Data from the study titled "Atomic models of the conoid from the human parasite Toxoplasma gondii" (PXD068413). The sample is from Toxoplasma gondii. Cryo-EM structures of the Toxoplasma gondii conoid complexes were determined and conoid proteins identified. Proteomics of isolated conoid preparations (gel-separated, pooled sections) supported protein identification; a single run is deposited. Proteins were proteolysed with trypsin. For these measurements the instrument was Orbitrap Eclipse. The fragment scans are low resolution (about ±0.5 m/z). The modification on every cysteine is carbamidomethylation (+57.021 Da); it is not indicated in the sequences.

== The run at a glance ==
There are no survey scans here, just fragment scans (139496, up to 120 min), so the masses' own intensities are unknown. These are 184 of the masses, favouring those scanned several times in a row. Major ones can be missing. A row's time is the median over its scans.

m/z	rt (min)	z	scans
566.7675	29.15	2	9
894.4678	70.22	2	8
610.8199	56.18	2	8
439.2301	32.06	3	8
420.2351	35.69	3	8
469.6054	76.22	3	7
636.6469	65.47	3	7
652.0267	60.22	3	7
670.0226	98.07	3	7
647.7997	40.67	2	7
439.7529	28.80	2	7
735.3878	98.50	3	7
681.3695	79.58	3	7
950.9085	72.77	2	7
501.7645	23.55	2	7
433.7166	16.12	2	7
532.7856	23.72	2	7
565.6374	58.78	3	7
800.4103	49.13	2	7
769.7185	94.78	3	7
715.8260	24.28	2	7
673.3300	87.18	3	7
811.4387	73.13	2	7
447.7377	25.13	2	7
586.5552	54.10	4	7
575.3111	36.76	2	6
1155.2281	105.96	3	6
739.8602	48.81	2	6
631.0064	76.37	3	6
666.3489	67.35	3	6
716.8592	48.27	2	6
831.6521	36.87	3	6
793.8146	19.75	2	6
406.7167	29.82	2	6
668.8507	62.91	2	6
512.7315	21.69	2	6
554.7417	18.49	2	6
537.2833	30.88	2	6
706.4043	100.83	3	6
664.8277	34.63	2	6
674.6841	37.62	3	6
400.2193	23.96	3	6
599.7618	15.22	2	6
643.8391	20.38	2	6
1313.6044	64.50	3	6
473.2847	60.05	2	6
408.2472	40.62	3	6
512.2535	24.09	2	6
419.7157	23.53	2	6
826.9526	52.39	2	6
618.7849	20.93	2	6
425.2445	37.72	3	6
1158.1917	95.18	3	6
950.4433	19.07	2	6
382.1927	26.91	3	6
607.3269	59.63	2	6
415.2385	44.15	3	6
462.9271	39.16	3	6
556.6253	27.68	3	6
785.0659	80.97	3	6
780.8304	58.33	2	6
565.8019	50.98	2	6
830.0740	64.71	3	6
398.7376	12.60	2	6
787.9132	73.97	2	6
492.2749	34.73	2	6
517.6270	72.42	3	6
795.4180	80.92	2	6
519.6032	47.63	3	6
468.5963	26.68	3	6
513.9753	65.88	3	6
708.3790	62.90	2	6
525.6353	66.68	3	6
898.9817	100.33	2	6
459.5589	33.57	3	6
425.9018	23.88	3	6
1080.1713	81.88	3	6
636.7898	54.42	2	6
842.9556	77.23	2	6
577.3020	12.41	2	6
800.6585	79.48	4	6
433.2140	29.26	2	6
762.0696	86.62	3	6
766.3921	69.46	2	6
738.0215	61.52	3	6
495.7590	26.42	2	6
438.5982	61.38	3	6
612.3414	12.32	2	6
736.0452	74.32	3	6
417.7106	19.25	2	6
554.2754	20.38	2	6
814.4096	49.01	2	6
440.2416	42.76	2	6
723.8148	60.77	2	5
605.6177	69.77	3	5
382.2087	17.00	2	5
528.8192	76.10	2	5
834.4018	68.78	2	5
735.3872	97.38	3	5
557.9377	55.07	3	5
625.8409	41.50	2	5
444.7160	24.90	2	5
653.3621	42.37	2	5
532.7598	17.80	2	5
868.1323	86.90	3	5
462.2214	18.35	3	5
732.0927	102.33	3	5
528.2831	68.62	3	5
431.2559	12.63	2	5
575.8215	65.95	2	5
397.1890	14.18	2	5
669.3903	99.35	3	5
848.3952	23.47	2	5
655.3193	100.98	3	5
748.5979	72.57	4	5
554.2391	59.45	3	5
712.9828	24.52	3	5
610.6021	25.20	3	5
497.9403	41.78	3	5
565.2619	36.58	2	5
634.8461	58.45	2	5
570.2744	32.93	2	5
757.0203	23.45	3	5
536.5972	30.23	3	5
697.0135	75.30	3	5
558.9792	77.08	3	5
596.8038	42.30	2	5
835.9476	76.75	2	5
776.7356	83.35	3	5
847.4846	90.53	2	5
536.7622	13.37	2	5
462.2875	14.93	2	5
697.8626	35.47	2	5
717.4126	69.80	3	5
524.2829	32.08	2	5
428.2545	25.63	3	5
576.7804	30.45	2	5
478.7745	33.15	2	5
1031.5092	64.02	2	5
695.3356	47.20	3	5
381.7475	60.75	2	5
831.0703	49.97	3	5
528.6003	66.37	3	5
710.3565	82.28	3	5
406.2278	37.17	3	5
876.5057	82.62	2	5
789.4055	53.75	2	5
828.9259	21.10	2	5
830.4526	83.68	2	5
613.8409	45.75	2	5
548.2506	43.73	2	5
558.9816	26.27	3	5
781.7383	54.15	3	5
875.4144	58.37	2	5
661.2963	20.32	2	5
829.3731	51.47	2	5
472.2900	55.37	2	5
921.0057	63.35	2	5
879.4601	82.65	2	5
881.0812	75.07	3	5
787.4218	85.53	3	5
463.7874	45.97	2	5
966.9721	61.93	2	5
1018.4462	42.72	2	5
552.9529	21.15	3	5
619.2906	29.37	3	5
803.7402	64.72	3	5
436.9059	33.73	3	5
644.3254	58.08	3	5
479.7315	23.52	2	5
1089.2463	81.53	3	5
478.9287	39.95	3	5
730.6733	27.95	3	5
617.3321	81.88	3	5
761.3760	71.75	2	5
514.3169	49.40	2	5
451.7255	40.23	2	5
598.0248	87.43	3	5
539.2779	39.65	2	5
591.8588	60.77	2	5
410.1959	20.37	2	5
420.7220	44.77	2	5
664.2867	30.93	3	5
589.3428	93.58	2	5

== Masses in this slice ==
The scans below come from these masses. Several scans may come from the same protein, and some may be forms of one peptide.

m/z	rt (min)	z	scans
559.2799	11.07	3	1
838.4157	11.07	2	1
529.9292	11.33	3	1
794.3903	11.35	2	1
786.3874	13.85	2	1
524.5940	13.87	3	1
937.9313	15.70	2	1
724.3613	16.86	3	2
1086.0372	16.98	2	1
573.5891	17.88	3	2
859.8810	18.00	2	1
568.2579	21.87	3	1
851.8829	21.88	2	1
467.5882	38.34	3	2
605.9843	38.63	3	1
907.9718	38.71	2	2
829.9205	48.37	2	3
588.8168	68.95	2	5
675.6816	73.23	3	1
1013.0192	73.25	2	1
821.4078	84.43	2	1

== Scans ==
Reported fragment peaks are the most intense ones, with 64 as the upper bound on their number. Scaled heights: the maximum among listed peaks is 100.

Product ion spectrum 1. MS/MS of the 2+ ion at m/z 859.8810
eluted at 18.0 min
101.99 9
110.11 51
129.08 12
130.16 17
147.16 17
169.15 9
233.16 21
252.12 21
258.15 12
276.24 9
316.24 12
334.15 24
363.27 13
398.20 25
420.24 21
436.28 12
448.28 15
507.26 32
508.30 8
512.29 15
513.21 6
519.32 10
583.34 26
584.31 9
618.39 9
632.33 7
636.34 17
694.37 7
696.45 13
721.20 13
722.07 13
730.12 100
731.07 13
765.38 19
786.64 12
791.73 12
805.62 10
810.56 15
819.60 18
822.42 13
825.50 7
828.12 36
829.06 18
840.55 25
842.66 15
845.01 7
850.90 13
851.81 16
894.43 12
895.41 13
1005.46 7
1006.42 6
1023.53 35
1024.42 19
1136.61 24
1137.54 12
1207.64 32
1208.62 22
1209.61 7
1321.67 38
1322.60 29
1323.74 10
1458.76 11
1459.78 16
Fragment assignments:
mz,ion
147.16,y(1) +K
276.24,y(2) +E
363.27,y(3) +S
420.24,y(4) +G
507.26,y(5) +S
636.34,y(6) +E
765.38,y(7) +E
894.43,y(8) +E
1023.53,y(9) +E
1136.61,y(10) +I
1207.64,y(11) +A
1321.67,y(12) +N
1458.76,y(13) +H
730.12,y(13)^2+
786.64,y(14)^2+ +L
398.20,b(3) +M(ox)LH
512.29,b(4) +N
583.34,b(5) +A
696.45,b(6) +I
825.50,b(7) +E
129.08,y(1)-18
130.16,y(1)-17
258.15,y(2)-18
618.39,y(6)-18
1005.46,y(9)-18
233.16,a(2)
850.90,precursor-18^2+
110.11,immonium H
508.30,y(5) M+1
513.21,b(4) M+1
584.31,b(5) M+1
1024.42,y(9) M+1
1137.54,y(10) M+1
1208.62,y(11) M+1
1322.60,y(12) M+1
Peptide: M(ox)LHNAIEEEESGSEK
Confidence: 99%

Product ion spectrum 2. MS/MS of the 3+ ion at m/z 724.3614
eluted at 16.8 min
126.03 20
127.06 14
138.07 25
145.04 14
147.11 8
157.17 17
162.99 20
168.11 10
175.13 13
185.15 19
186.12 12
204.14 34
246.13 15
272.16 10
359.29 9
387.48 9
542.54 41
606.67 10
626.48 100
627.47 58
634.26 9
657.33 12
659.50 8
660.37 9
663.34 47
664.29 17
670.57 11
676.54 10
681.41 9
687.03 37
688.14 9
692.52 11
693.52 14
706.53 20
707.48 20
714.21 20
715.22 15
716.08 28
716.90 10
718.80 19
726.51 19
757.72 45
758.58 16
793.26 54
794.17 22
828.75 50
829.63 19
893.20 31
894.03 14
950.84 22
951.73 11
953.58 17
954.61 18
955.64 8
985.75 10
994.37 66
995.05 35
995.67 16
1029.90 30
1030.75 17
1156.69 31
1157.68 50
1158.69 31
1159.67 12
Fragment assignments:
mz,ion
175.13,y(1) +R
542.54,y(10)^2+
606.67,y(11)^2+ +K
670.57,y(12)^2+ +Q
714.21,y(13)^2+ +S
757.72,y(14)^2+ +S
793.26,y(15)^2+ +A
828.75,y(16)^2+ +A
893.20,y(17)^2+ +E
950.84,y(18)^2+ +D
634.26,y(18)^3+
994.37,y(19)^2+ +S
663.34,y(19)^3+
1029.90,y(20)^2+ +A
687.03,y(20)^3+
185.15,b(2) +IA
272.16,b(3) +S
157.17,a(2) or y(1)-18
Peptide: IASDEAASSQKPPDRVEGASR
Confidence: 99%

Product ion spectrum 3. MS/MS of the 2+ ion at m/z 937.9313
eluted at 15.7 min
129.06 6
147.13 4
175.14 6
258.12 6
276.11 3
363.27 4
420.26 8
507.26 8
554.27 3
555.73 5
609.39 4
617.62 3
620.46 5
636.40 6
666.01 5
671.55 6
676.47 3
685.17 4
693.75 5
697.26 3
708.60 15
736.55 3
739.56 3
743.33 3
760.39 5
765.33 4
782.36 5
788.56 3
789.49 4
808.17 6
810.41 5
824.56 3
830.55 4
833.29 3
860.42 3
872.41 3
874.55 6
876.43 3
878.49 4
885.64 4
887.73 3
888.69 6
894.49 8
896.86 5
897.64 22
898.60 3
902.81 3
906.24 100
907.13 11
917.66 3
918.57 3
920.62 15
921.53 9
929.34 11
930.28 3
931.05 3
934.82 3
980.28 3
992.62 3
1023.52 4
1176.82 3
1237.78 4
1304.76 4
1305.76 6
Compared with scan 1, this peptide measures about 156.10 Da heavier. Shared peaks include scan 1's y(1), y(3), y(4), y(5), y(6), y(7), y(8) and y(9). Shifted by that mass: scan 1's b(3) to 554.27 (b(4) here), b(5) to 739.56 (b(6) here).
Fragment assignments:
mz,ion
147.13,y(1) +K
363.27,y(3) +SE
420.26,y(4) +G
507.26,y(5) +S
636.40,y(6) +E
765.33,y(7) +E
894.49,y(8) +E
1023.52,y(9) +E
554.27,b(4)
739.56,b(6) +NA
258.12,y(2)-18
876.43,y(8)-18
824.56,a(7)
929.34,precursor-18^2+
Peptide: RM(ox)LHNAIEEEESGSEK
Confidence: 99%

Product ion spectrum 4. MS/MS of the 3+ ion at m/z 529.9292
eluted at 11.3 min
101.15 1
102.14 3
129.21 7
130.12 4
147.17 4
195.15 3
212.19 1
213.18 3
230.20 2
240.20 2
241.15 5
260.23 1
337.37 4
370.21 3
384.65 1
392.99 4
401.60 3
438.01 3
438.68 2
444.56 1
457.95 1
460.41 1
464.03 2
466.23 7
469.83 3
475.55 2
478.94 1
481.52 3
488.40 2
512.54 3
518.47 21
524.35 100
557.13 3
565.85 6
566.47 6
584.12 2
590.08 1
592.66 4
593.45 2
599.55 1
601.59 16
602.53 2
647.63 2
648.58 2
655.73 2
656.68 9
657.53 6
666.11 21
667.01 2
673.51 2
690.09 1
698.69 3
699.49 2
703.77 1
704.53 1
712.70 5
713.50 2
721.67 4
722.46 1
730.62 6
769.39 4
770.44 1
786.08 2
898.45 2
Fragment assignments:
mz,ion
147.17,y(1) +K
488.40,y(4) +NNL
673.51,y(6) +GK
337.37,y(6)^2+
565.85,y(10)^2+
601.59,y(11)^2+ +A
666.11,y(12)^2+ +E
730.62,y(13)^2+ +E
241.15,b(2)-17
370.21,b(3)-17
230.20,a(2)
656.68,b(12)-17^2+ or y(12)-18^2+
524.35,precursor-18^3+
Peptide: QEEAGRDEGKNNLK
Confidence: 99%

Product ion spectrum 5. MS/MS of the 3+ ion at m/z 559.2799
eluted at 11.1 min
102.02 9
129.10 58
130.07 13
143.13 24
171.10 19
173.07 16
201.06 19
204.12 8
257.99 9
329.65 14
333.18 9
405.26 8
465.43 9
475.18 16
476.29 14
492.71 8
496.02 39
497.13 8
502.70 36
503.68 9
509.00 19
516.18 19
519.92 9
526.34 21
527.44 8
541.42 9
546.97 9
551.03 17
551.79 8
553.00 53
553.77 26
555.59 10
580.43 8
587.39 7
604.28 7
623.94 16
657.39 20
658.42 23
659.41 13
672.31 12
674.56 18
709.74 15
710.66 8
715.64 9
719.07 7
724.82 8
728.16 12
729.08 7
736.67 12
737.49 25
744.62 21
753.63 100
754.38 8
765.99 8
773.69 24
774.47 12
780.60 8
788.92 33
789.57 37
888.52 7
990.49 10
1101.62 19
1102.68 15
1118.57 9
Fragment assignments:
mz,ion
204.12,y(2) +GK
333.18,y(3) +E
604.28,y(5) +RD
990.49,y(9)
496.02,y(9)^2+
1118.57,y(10) +Q
623.94,y(11)^2+ +K
674.56,y(12)^2+ +T
709.74,y(13)^2+ +A
753.63,y(14)^2+ +S
502.70,y(14)^3+
788.92,y(15)^2+ +A
171.10,b(2) +VA
257.99,b(3) +S
672.31,b(13)^2+
129.10,y(1)-18
587.39,y(5)-17
143.13,a(2)
658.42,a(7)
Peptide: VASATKQEEAGRDEGK
Confidence: 99%

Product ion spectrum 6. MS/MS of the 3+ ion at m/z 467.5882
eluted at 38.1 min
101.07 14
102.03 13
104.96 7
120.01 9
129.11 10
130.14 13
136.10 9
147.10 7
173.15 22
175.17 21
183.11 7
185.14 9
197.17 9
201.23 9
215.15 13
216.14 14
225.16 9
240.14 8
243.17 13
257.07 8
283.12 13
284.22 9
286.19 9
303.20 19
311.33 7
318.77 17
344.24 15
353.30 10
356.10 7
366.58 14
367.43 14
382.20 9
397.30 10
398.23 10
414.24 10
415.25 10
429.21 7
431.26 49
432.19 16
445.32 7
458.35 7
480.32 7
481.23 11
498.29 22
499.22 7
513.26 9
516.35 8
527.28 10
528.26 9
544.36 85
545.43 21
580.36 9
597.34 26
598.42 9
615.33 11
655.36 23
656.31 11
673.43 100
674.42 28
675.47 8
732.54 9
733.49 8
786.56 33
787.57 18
Fragment assignments:
mz,ion
175.17,y(1) +R
303.20,y(2) +Q
431.26,y(3) +Q
544.36,y(4) +L
673.43,y(5) +E
786.56,y(6) +L
216.14,b(2) +SQ
344.24,b(3) +Q
516.35,b(5) +AT
615.33,b(6) +V
429.21,b(8)^2+ +LE
286.19,y(2)-17
414.24,y(3)-17
655.36,y(5)-18
398.23,b(4)-17
498.29,b(5)-18
597.34,b(6)-18
432.19,y(3) M+1
545.43,y(4) M+1
598.42,b(6)-18 M+1
656.31,y(5)-18 M+1
674.42,y(5) M+1
787.57,y(6) M+1
Peptide: SQQATVLELQQR
Confidence: 99%

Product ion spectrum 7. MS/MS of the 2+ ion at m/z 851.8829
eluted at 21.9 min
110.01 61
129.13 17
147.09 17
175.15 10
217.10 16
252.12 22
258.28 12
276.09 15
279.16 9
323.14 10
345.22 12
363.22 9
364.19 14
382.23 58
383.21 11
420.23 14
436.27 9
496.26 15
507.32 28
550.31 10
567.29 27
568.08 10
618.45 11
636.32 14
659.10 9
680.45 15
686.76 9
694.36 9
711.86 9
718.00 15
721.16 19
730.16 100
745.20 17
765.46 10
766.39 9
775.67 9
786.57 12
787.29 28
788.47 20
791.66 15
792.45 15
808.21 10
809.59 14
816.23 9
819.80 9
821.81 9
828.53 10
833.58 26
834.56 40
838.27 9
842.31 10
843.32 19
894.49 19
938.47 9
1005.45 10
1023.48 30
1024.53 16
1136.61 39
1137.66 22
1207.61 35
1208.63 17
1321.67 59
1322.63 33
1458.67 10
Compared with scan 1, the neutral mass is about 16.00 Da lighter. Shared peaks include that scan's y(8), y(9), y(10), y(11), y(12), y(13), y(13)^2+ and y(14)^2+. Shifted by that mass: scan 1's b(3) to 382.23, b(4) to 496.26, b(5) to 567.29, b(6) to 680.45, b(7) to 809.59.
Fragment assignments:
mz,ion
147.09,y(1) +K
276.09,y(2) +E
363.22,y(3) +S
420.23,y(4) +G
507.32,y(5) +S
636.32,y(6) +E
765.46,y(7) +E
894.49,y(8) +E
1023.48,y(9) +E
1136.61,y(10) +I
1207.61,y(11) +A
1321.67,y(12) +N
1458.67,y(13) +H
730.16,y(13)^2+
786.57,y(14)^2+ +L
382.23,b(3) +MLH
496.26,b(4) +N
567.29,b(5) +A
680.45,b(6) +I
809.59,b(7) +E
938.47,b(8) +E
129.13,y(1)-18
258.28,y(2)-18
345.22,y(3)-18
1005.45,y(9)-18
364.19,b(3)-18
550.31,b(5)-17
792.45,b(7)-17
110.01,immonium H
383.21,b(3) M+1
1024.53,y(9) M+1
1137.66,y(10) M+1
1208.63,y(11) M+1
1322.63,y(12) M+1
Peptide: MLHNAIEEEESGSEK
Confidence: 99%

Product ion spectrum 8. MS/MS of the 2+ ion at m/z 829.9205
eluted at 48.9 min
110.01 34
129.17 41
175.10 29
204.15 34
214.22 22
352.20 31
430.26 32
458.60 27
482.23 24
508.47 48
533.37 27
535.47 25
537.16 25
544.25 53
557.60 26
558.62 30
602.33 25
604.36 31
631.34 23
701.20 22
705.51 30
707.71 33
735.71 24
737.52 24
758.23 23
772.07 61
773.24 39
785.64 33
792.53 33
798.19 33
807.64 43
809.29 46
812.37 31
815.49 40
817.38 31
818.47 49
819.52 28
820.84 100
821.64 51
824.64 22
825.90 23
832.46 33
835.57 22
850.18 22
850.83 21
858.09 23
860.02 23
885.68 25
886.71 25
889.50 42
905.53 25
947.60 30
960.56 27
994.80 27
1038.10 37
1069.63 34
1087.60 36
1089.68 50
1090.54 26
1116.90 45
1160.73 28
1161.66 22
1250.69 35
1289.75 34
Fragment assignments:
mz,ion
175.10,y(1) +R
533.37,y(4) +TQE
604.36,y(5) +A
705.51,y(6) +T
818.47,y(7) +L
889.50,y(8) +A
960.56,y(9) +A
1089.68,y(10) +E
1160.73,y(11) +A
1289.75,y(12) +E
352.20,b(3)-18
482.23,b(4)-17
214.22,a(2)
820.84,precursor-18^2+
819.52,y(7) M+1
1090.54,y(10) M+1
1161.66,y(11) M+1
Peptide: QLQEAEAALTATQER
Confidence: 99%

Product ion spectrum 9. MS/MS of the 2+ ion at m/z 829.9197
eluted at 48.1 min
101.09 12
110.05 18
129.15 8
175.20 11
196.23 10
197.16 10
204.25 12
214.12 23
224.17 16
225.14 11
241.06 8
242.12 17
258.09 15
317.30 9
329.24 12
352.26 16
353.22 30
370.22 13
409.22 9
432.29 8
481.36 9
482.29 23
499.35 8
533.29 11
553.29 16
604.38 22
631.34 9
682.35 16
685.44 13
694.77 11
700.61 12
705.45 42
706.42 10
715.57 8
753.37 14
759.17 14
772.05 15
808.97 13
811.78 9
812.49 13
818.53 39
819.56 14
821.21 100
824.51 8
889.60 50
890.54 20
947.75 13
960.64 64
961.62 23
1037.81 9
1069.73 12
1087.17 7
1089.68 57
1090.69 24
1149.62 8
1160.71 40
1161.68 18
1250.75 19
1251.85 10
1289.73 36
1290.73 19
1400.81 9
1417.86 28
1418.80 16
Same precursor as scan 8. The peaks in common include scan 8's y(5), y(6), y(7), y(8), y(9), y(10), y(11) and y(12).
Fragment assignments:
mz,ion
175.20,y(1) +R
432.29,y(3) +QE
533.29,y(4) +T
604.38,y(5) +A
705.45,y(6) +T
818.53,y(7) +L
889.60,y(8) +A
960.64,y(9) +A
1089.68,y(10) +E
1160.71,y(11) +A
1289.73,y(12) +E
1417.86,y(13) +Q
242.12,b(2) +QL
370.22,b(3) +Q
499.35,b(4) +E
1400.81,y(13)-17
224.17,b(2)-18
352.26,b(3)-18
353.22,b(3)-17
481.36,b(4)-18
482.29,b(4)-17
553.29,b(5)-17
682.35,b(6)-17
753.37,b(7)-17
824.51,b(8)-17
101.09,a(1)
821.21,precursor-18^2+
706.42,y(6) M+1
819.56,y(7) M+1
890.54,y(8) M+1
961.62,y(9) M+1
1090.69,y(10) M+1
1161.68,y(11) M+1
1290.73,y(12) M+1
1418.80,y(13) M+1
Peptide: QLQEAEAALTATQER
Confidence: 99%

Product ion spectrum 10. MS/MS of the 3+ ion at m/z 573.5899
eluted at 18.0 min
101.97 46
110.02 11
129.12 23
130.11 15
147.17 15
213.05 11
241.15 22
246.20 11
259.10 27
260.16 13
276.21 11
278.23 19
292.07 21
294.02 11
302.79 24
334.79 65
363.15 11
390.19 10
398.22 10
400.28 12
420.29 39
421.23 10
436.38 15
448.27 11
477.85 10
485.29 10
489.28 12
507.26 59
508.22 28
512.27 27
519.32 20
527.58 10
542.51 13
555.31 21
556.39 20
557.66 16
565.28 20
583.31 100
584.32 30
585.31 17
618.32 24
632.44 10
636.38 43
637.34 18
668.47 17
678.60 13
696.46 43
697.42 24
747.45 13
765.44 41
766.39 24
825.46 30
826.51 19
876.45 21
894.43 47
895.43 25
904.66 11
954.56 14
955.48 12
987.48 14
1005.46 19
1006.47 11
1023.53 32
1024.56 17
The same neutral mass as scan 1, at another charge and at about the same time. Recurring here: that scan's y(2), y(3), y(4), y(5), y(6), y(7), y(8) and y(9).
Fragment assignments:
mz,ion
147.17,y(1) +K
276.21,y(2) +E
363.15,y(3) +S
420.29,y(4) +G
507.26,y(5) +S
636.38,y(6) +E
765.44,y(7) +E
894.43,y(8) +E
1023.53,y(9) +E
398.22,b(3) +M(ox)LH
583.31,b(5) +NA
696.46,b(6) +I
825.46,b(7) +E
954.56,b(8) +E
477.85,b(8)^2+
542.51,b(9)^2+ +E
129.12,y(1)-18
489.28,y(5)-18
618.32,y(6)-18
876.45,y(8)-18
565.28,b(5)-18
555.31,a(5)
668.47,a(6)
512.27,b(4) or y(9)^2+
110.02,immonium H
421.23,y(4) M+1
584.32,b(5) M+1
637.34,y(6) M+1
697.42,b(6) M+1
766.39,y(7) M+1
826.51,b(7) M+1
895.43,y(8) M+1
1024.56,y(9) M+1
Peptide: M(ox)LHNAIEEEESGSEK
Confidence: 99%

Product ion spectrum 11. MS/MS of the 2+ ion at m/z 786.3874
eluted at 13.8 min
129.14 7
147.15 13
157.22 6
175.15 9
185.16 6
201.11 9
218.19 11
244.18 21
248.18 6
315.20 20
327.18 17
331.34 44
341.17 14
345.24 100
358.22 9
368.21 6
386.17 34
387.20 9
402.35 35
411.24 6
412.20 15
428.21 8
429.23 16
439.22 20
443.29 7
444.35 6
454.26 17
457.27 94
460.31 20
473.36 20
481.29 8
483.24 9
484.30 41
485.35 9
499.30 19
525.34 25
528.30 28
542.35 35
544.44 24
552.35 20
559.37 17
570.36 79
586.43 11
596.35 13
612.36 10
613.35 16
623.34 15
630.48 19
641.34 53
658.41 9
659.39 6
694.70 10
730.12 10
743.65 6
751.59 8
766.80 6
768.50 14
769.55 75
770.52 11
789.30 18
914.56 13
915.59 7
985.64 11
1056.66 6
Compared with scan 2, the neutral mass is about 599.30 Da lighter. Shared peaks include that scan's b(2) and y(1). Shifted by that mass, divided by the ion's charge: scan 2's y(20)^2+ to 730.12 (y(14)^2+ here).
Fragment assignments:
mz,ion
175.15,y(1) +R
484.30,y(4) +PPD
612.36,y(5) +K
914.56,y(8) +SSQ
985.64,y(9) +A
1056.66,y(10) +A
730.12,y(14)^2+
185.16,b(2) +IA
658.41,b(7)
244.18,a(3)
559.37,a(6)
387.20,y(3) or b(4)
485.35,y(4) M+1
915.59,y(8) M+1
Peptide: IASDEAASSQKPPDR
Confidence: 99%

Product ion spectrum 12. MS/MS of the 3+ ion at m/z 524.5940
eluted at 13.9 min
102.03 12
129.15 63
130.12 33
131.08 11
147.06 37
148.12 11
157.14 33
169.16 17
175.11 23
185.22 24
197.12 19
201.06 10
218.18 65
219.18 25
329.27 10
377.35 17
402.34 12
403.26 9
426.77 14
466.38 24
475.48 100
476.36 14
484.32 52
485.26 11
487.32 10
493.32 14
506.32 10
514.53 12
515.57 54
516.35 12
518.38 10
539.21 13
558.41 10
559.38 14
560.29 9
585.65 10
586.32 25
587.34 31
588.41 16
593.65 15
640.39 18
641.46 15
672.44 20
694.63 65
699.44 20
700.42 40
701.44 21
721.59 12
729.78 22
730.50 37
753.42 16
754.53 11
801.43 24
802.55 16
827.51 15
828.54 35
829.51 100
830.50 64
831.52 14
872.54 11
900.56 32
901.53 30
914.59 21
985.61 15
Same neutral mass as scan 11, in a different charge state and at about the same time. The peaks in common include that scan's b(2), y(1), y(4), y(8), y(9) and y(14)^2+.
Fragment assignments:
mz,ion
175.11,y(1) +R
484.32,y(4) +PPD
827.51,y(7) +SQK
914.59,y(8) +S
985.61,y(9) +A
493.32,y(9)^2+
694.63,y(13)^2+
729.78,y(14)^2+ +A
185.22,b(2) +IA
587.34,b(6)
699.44,b(14)^2+
640.39,b(7)-18
157.14,y(1)-18 or a(2)
593.65,y(11)^2+ or b(12)^2+
485.26,y(4) M+1
Peptide: IASDEAASSQKPPDR
Confidence: 99%

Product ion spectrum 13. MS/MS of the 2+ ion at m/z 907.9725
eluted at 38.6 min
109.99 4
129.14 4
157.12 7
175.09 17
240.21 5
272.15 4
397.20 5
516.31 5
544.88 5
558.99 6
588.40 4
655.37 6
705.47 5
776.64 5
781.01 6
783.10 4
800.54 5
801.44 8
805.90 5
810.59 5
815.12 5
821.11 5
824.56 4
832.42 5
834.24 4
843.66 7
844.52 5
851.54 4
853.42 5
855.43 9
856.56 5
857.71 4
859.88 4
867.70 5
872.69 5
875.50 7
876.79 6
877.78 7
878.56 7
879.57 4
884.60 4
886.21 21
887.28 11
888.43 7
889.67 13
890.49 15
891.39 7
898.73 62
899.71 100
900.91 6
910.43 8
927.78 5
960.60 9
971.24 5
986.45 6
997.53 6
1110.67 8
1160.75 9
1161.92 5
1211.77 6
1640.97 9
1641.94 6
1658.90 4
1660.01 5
Relative to scan 8, the neutral mass is about 156.10 Da heavier. Shared peaks include scan 8's y(1), y(6), y(8), y(9) and y(11).
Fragment assignments:
mz,ion
175.09,y(1) +R
705.47,y(6)
889.67,y(8) +AL
960.60,y(9) +A
1160.75,y(11) +AE
1658.90,y(15)
655.37,b(5)
855.43,b(7) +AE
997.53,b(9) +AA
1110.67,b(10) +L
1211.77,b(11) +T
1640.97,b(15)
157.12,y(1)-18
516.31,y(4)-17
800.54,y(7)-18
801.44,y(7)-17
129.14,a(1)
898.73,precursor-18^2+
856.56,b(7) M+1
1161.92,y(11) M+1
1660.01,y(15) M+1
Peptide: RQLQEAEAALTATQER
Confidence: 99%

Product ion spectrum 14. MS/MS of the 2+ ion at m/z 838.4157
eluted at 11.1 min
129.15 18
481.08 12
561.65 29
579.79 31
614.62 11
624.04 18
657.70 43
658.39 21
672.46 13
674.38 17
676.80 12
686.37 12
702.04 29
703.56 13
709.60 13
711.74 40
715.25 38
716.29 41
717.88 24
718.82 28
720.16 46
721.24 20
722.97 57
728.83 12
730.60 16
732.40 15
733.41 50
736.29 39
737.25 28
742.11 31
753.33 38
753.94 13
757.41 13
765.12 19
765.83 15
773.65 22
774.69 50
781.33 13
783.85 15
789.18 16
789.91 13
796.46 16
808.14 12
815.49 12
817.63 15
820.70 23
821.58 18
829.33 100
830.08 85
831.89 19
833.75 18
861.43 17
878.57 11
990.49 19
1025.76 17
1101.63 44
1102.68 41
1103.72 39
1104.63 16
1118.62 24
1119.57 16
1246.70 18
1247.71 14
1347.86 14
Same neutral mass as scan 5, in a different charge state and at about the same time. Shared peaks include scan 5's b(13)^2+, y(9), y(10), y(11)^2+, y(12)^2+, y(14)^2+ and y(15)^2+.
Fragment assignments:
mz,ion
732.40,y(7)
861.43,y(8) +E
990.49,y(9) +E
1118.62,y(10) +Q
1246.70,y(11) +K
624.04,y(11)^2+
1347.86,y(12) +T
674.38,y(12)^2+
753.33,y(14)^2+ +SA
789.18,y(15)^2+ +A
686.37,b(7)
815.49,b(8) +E
672.46,b(13)^2+
129.15,y(1)-18
658.39,a(7)
829.33,precursor-18^2+
1119.57,y(10) M+1
1247.71,y(11) M+1
Peptide: VASATKQEEAGRDEGK
Confidence: 99%

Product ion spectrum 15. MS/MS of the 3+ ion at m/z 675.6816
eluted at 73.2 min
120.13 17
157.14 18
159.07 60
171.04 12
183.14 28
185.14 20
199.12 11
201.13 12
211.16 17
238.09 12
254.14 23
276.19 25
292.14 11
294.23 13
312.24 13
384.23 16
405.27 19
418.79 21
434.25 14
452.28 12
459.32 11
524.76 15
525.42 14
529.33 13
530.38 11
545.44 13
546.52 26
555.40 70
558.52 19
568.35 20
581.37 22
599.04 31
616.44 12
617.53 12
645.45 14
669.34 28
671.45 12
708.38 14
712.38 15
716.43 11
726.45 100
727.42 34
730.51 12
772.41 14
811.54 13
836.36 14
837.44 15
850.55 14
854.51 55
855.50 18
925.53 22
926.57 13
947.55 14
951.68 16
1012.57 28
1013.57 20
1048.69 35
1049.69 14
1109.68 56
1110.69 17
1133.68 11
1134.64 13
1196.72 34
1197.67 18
Fragment assignments:
mz,ion
276.19,y(2) +TR
405.27,y(3) +E
568.35,y(4) +Y
669.34,y(5) +T
726.45,y(6) +G
854.51,y(7) +Q
925.53,y(8) +A
1012.57,y(9) +S
1109.68,y(10) +P
555.40,y(10)^2+
1196.72,y(11) +S
599.04,y(11)^2+
772.41,y(14)^2+ +TFV
201.13,b(2) +LS
730.51,b(7)
157.14,y(1)-18
708.38,y(6)-18
837.44,y(7)-17
546.52,y(10)-18^2+
120.13,immonium F
727.42,y(6) M+1
855.50,y(7) M+1
926.57,y(8) M+1
1110.69,y(10) M+1
1197.67,y(11) M+1
Peptide: LSAPLTFVSPSAQGTYETR
Confidence: 99%

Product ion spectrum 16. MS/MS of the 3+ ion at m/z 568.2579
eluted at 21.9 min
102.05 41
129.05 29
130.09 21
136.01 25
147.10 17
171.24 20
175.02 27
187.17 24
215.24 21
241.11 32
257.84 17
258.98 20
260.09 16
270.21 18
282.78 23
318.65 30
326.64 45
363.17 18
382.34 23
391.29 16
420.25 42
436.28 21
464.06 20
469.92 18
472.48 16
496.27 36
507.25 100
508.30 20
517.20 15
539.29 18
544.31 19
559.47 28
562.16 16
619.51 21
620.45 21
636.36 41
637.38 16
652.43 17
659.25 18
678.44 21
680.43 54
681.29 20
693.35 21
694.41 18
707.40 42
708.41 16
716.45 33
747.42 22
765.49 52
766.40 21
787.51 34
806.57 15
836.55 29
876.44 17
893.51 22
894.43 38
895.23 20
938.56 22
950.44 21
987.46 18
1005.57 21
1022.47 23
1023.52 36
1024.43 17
The same neutral mass as scan 7, in a different charge state and at about the same time. The peaks in common include scan 7's y(1), y(3), y(4), y(5), y(6), y(7), y(8) and y(9).
Fragment assignments:
mz,ion
147.10,y(1) +K
363.17,y(3) +SE
420.25,y(4) +G
507.25,y(5) +S
636.36,y(6) +E
318.65,y(6)^2+
765.49,y(7) +E
894.43,y(8) +E
1023.52,y(9) +E
382.34,b(3) +MLH
496.27,b(4) +N
680.43,b(6) +AI
938.56,b(8) +EE
469.92,b(8)^2+
747.42,y(7)-18
876.44,y(8)-18
652.43,a(6) or y(12)-18^2+
508.30,y(5) M+1
637.38,y(6) M+1
681.29,b(6) M+1
766.40,y(7) M+1
895.23,y(8) M+1
1024.43,y(9) M+1
Peptide: MLHNAIEEEESGSEK
Confidence: 99%

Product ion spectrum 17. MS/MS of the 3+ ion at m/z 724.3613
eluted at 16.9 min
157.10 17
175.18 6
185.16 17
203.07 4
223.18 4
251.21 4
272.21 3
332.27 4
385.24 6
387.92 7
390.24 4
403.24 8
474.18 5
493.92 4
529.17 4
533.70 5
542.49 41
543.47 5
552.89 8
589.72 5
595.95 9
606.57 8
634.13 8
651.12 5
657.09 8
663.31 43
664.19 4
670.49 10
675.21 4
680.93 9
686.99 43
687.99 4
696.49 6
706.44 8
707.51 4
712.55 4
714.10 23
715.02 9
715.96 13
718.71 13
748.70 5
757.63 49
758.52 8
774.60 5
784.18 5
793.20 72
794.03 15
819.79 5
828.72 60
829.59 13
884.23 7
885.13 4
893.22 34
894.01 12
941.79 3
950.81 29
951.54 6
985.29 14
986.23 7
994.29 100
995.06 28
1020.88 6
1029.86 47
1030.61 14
The same precursor as scan 2 and at about the same time. Shared peaks include that scan's y(16)^2+, y(17)^2+, y(18)^2+, y(18)^3+, y(19)^2+, y(19)^3+, y(20)^2+ and y(20)^3+.
Fragment assignments:
mz,ion
175.18,y(1) +R
390.24,y(4) +GAS
774.60,y(7) +RVE
493.92,y(9)^2+ +PD
542.49,y(10)^2+ +P
606.57,y(11)^2+ +K
670.49,y(12)^2+ +Q
714.10,y(13)^2+ +S
757.63,y(14)^2+ +S
793.20,y(15)^2+ +A
828.72,y(16)^2+ +A
893.22,y(17)^2+ +E
595.95,y(17)^3+
950.81,y(18)^2+ +D
634.13,y(18)^3+
994.29,y(19)^2+ +S
663.31,y(19)^3+
1029.86,y(20)^2+ +A
686.99,y(20)^3+
185.16,b(2) +IA
272.21,b(3) +S
157.10,a(2) or y(1)-18
718.71,precursor-18^3+
Peptide: IASDEAASSQKPPDRVEGASR
Confidence: 99%

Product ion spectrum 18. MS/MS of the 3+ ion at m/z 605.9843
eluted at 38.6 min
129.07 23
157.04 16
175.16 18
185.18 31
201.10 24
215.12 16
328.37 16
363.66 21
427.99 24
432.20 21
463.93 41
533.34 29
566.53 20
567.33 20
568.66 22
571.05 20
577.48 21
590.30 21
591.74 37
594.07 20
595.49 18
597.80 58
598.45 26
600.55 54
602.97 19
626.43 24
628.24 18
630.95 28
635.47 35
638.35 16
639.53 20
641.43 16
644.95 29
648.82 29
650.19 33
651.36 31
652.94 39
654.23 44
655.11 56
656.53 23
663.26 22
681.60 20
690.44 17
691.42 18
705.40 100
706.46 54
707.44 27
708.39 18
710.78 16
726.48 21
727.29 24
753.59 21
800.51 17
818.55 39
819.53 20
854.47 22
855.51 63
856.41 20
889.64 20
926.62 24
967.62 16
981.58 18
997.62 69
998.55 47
Fragment assignments:
mz,ion
175.16,y(1) +R
432.20,y(3) +QE
533.34,y(4) +T
705.40,y(6) +TA
818.55,y(7) +L
889.64,y(8) +A
328.37,b(5)^2+
726.48,b(6) +A
855.51,b(7) +E
926.62,b(8) +A
463.93,b(8)^2+
997.62,b(9) +A
800.51,y(7)-18
638.35,b(5)-17
706.46,y(6) M+1
819.53,y(7) M+1
856.41,b(7) M+1
998.55,b(9) M+1
Peptide: RQLQEAEAALTATQER isolated at M+1
Confidence: 99%

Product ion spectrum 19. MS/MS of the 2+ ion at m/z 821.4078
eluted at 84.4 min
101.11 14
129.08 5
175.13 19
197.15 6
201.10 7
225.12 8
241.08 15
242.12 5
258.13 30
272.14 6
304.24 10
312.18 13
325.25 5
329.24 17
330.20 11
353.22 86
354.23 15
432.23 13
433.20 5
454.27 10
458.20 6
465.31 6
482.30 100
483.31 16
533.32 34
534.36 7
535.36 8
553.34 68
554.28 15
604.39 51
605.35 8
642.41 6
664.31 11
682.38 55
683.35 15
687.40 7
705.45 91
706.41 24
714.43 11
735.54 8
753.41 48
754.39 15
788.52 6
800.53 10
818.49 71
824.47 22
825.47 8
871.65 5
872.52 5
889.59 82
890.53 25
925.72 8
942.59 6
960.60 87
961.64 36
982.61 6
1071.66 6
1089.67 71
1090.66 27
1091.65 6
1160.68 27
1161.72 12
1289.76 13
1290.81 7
Compared with scan 9, the neutral mass is about 17.02 Da lighter. The peaks in common include that scan's y(5), y(6), y(7), y(8), y(9), y(10), y(11) and y(12). Moved by the same mass: that scan's b(2) to 225.12, b(3) to 353.22, b(4) to 482.30.
Fragment assignments:
mz,ion
175.13,y(1) +R
304.24,y(2) +E
432.23,y(3) +Q
533.32,y(4) +T
604.39,y(5) +A
705.45,y(6) +T
818.49,y(7) +L
889.59,y(8) +A
960.60,y(9) +A
1089.67,y(10) +E
1160.68,y(11) +A
1289.76,y(12) +E
225.12,b(2) +(pyro)-QL
353.22,b(3) +Q
482.30,b(4) +E
553.34,b(5) +A
682.38,b(6) +E
753.41,b(7) +A
824.47,b(8) +A
687.40,y(6)-18
800.53,y(7)-18
871.65,y(8)-18
942.59,y(9)-18
1071.66,y(10)-18
465.31,b(4)-17
535.36,b(5)-18
664.31,b(6)-18
735.54,b(7)-18
197.15,a(2)
325.25,a(3)
454.27,a(4)
354.23,b(3) M+1
433.20,y(3) M+1
483.31,b(4) M+1
534.36,y(4) M+1
554.28,b(5) M+1
605.35,y(5) M+1
683.35,b(6) M+1
706.41,y(6) M+1
754.39,b(7) M+1
825.47,b(8) M+1
890.53,y(8) M+1
961.64,y(9) M+1
1090.66,y(10) M+1
1161.72,y(11) M+1
1290.81,y(12) M+1
Peptide: (pyro)-QLQEAEAALTATQER
Confidence: 99%

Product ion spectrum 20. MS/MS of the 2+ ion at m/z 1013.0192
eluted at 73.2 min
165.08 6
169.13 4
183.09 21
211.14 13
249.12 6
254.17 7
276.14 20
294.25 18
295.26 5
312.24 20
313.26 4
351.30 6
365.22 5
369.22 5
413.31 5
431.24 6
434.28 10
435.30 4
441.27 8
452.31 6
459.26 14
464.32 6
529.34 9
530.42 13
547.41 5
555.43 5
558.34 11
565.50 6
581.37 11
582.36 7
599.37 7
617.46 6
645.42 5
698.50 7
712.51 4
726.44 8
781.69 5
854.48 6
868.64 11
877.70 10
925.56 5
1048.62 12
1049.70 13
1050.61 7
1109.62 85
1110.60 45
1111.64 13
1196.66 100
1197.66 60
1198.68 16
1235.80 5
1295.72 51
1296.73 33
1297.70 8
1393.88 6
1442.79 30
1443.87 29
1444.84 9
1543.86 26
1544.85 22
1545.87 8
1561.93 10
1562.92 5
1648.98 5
The same neutral mass as scan 15, at another charge and at about the same time. The peaks in common include scan 15's y(2), y(6), y(7), y(8), y(10) and y(11).
Fragment assignments:
mz,ion
276.14,y(2) +TR
726.44,y(6)
854.48,y(7) +Q
925.56,y(8) +A
1109.62,y(10) +PS
1196.66,y(11) +S
1295.72,y(12) +V
1442.79,y(13) +F
1543.86,y(14) +T
877.70,y(16)^2+ +PL
369.22,b(4)
868.64,y(16)-18^2+
183.09,b(2)-18
254.17,b(3)-18
351.30,b(4)-18
464.32,b(5)-18
565.50,b(6)-18
712.51,b(7)-18
1110.60,y(10) M+1
1197.66,y(11) M+1
1296.73,y(12) M+1
1443.87,y(13) M+1
1544.85,y(14) M+1
Peptide: LSAPLTFVSPSAQGTYETR
Confidence: 99%

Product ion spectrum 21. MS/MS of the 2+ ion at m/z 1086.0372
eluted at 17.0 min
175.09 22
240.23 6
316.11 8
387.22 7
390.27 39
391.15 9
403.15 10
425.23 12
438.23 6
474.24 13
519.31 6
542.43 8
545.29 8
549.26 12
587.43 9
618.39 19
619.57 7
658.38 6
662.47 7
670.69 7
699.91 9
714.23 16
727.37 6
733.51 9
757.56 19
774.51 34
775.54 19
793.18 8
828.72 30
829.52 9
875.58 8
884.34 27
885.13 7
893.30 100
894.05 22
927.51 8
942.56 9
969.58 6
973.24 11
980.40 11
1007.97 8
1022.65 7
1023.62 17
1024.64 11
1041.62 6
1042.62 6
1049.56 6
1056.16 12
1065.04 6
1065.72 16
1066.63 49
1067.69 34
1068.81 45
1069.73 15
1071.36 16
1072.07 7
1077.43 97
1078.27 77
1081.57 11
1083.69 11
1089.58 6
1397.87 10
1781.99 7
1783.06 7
Same neutral mass as scan 17, at another charge and at about the same time. Shared peaks include scan 17's y(4), y(7), y(10)^2+, y(12)^2+, y(13)^2+, y(15)^2+, y(16)^2+ and y(17)^2+.
Fragment assignments:
mz,ion
175.09,y(1) +R
390.27,y(4) +GAS
519.31,y(5) +E
618.39,y(6) +V
774.51,y(7) +R
1083.69,y(10) +PPD
542.43,y(10)^2+
670.69,y(12)^2+ +QK
714.23,y(13)^2+ +S
793.18,y(15)^2+ +AS
828.72,y(16)^2+ +A
893.30,y(17)^2+ +E
387.22,b(4)
587.43,b(6) +EA
658.38,b(7) +A
1397.87,b(14)
1781.99,b(17) +RVE
316.11,y(3)-17
969.58,y(9)-17
1065.72,y(10)-18
1066.63,y(10)-17
727.37,b(8)-18
942.56,b(10)-18
1071.36,b(11)-17
757.56,y(14)^2+ or y(7)-17
1077.43,precursor-18^2+
391.15,y(4) M+1
619.57,y(6) M+1
775.54,y(7) M+1
1067.69,y(10)-17 M+1
1783.06,b(17) M+1
Peptide: IASDEAASSQKPPDRVEGASR
Confidence: 99%

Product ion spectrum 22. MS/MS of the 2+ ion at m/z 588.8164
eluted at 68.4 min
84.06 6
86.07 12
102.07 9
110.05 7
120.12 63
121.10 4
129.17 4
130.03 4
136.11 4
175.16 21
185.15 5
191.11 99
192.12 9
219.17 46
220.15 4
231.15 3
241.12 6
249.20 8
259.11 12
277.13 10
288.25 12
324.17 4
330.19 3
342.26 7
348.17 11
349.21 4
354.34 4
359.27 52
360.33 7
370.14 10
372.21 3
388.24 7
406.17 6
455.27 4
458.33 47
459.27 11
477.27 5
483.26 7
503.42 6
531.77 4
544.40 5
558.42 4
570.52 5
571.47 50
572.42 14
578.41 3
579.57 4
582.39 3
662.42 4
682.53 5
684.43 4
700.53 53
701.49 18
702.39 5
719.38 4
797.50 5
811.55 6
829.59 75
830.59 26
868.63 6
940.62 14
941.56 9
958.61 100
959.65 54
Fragment assignments:
mz,ion
175.16,y(1) +R
288.25,y(2) +L
359.27,y(3) +A
458.33,y(4) +V
571.47,y(5) +L
700.53,y(6) +E
829.59,y(7) +E
958.61,y(8) +E
219.17,b(2) +AF
348.17,b(3) +E
477.27,b(4) +E
719.38,b(6) +EL
342.26,y(3)-17
682.53,y(6)-18
811.55,y(7)-18
940.62,y(8)-18
330.19,b(3)-18
191.11,a(2)
86.07,immonium L/I
120.12,immonium F
360.33,y(3) M+1
572.42,y(5) M+1
701.49,y(6) M+1
830.59,y(7) M+1
959.65,y(8) M+1
Peptide: AFEEELVALR
Confidence: 99%

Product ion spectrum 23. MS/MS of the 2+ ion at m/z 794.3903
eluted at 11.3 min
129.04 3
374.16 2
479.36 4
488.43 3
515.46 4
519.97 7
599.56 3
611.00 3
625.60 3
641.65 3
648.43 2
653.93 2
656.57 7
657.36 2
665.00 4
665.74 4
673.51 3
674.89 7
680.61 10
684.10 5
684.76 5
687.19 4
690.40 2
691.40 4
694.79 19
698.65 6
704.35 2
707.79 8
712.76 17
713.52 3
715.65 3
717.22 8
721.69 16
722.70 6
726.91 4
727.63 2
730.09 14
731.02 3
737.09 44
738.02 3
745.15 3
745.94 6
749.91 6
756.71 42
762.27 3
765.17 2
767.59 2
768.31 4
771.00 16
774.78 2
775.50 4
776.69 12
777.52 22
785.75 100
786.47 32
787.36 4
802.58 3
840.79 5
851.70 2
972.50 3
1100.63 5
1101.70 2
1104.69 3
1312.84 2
Fragment assignments:
mz,ion
374.16,y(3) +NLK
488.43,y(4) +N
673.51,y(6) +GK
802.58,y(7) +E
730.09,y(13)^2+
786.47,b(7)
972.50,b(9) +EG
1100.63,b(10) +K
129.04,y(1)-18
768.31,b(7)-18
712.76,b(13)-18^2+ or b(13)-17^2+
721.69,y(13)-18^2+ or b(13)^2+
785.75,precursor-18^2+
787.36,b(7) M+1
1101.70,b(10) M+1
Peptide: QEEAGRDEGKNNLK
Confidence: 99%

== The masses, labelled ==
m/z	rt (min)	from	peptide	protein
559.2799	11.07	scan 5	VASATKQEEAGRDEGK	Uncharacterized protein (S8EXS4)
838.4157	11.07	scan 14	VASATKQEEAGRDEGK	Uncharacterized protein (S8EXS4)
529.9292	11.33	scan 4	QEEAGRDEGKNNLK	Uncharacterized protein (S8EXS4)
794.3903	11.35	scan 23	QEEAGRDEGKNNLK	Uncharacterized protein (S8EXS4)
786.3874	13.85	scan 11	IASDEAASSQKPPDR	Uncharacterized protein (S8EXS4)
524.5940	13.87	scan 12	IASDEAASSQKPPDR	Uncharacterized protein (S8EXS4)
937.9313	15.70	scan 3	RM(ox)LHNAIEEEESGSEK	Uncharacterized protein (S8EXS4)
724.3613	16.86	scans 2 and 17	IASDEAASSQKPPDRVEGASR	Uncharacterized protein (S8EXS4)
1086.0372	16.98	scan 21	IASDEAASSQKPPDRVEGASR	Uncharacterized protein (S8EXS4)
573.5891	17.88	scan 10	M(ox)LHNAIEEEESGSEK	Uncharacterized protein (S8EXS4)
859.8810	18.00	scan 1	M(ox)LHNAIEEEESGSEK	Uncharacterized protein (S8EXS4)
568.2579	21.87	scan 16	MLHNAIEEEESGSEK	Uncharacterized protein (S8EXS4)
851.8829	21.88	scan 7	MLHNAIEEEESGSEK	Uncharacterized protein (S8EXS4)
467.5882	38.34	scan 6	SQQATVLELQQR	Uncharacterized protein (S8EXS4)
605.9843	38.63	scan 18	RQLQEAEAALTATQER isolated at M+1	Uncharacterized protein (S8EXS4)
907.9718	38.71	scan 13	RQLQEAEAALTATQER	Uncharacterized protein (S8EXS4)
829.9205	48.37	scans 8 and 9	QLQEAEAALTATQER	Uncharacterized protein (S8EXS4)
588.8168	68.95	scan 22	AFEEELVALR	Uncharacterized protein (S8EXS4)
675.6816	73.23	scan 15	LSAPLTFVSPSAQGTYETR	Uncharacterized protein (S8EXS4)
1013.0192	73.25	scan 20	LSAPLTFVSPSAQGTYETR	Uncharacterized protein (S8EXS4)
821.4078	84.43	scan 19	(pyro)-QLQEAEAALTATQER	Uncharacterized protein (S8EXS4)

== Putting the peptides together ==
- Scans 1, 2, 3, 4, 5, 6, 7, 8, 9, 10, 11, 12, 13, 14, 15, 16, 17, 18, 19, 20, 21, 22 and 23: 11 peptides of Uncharacterized protein (TGME49_226990, S8EXS4). These scans cover residues 210-221, 228-256, 292-307, 313-328, 348-368 and 372-391 of its 676 residues.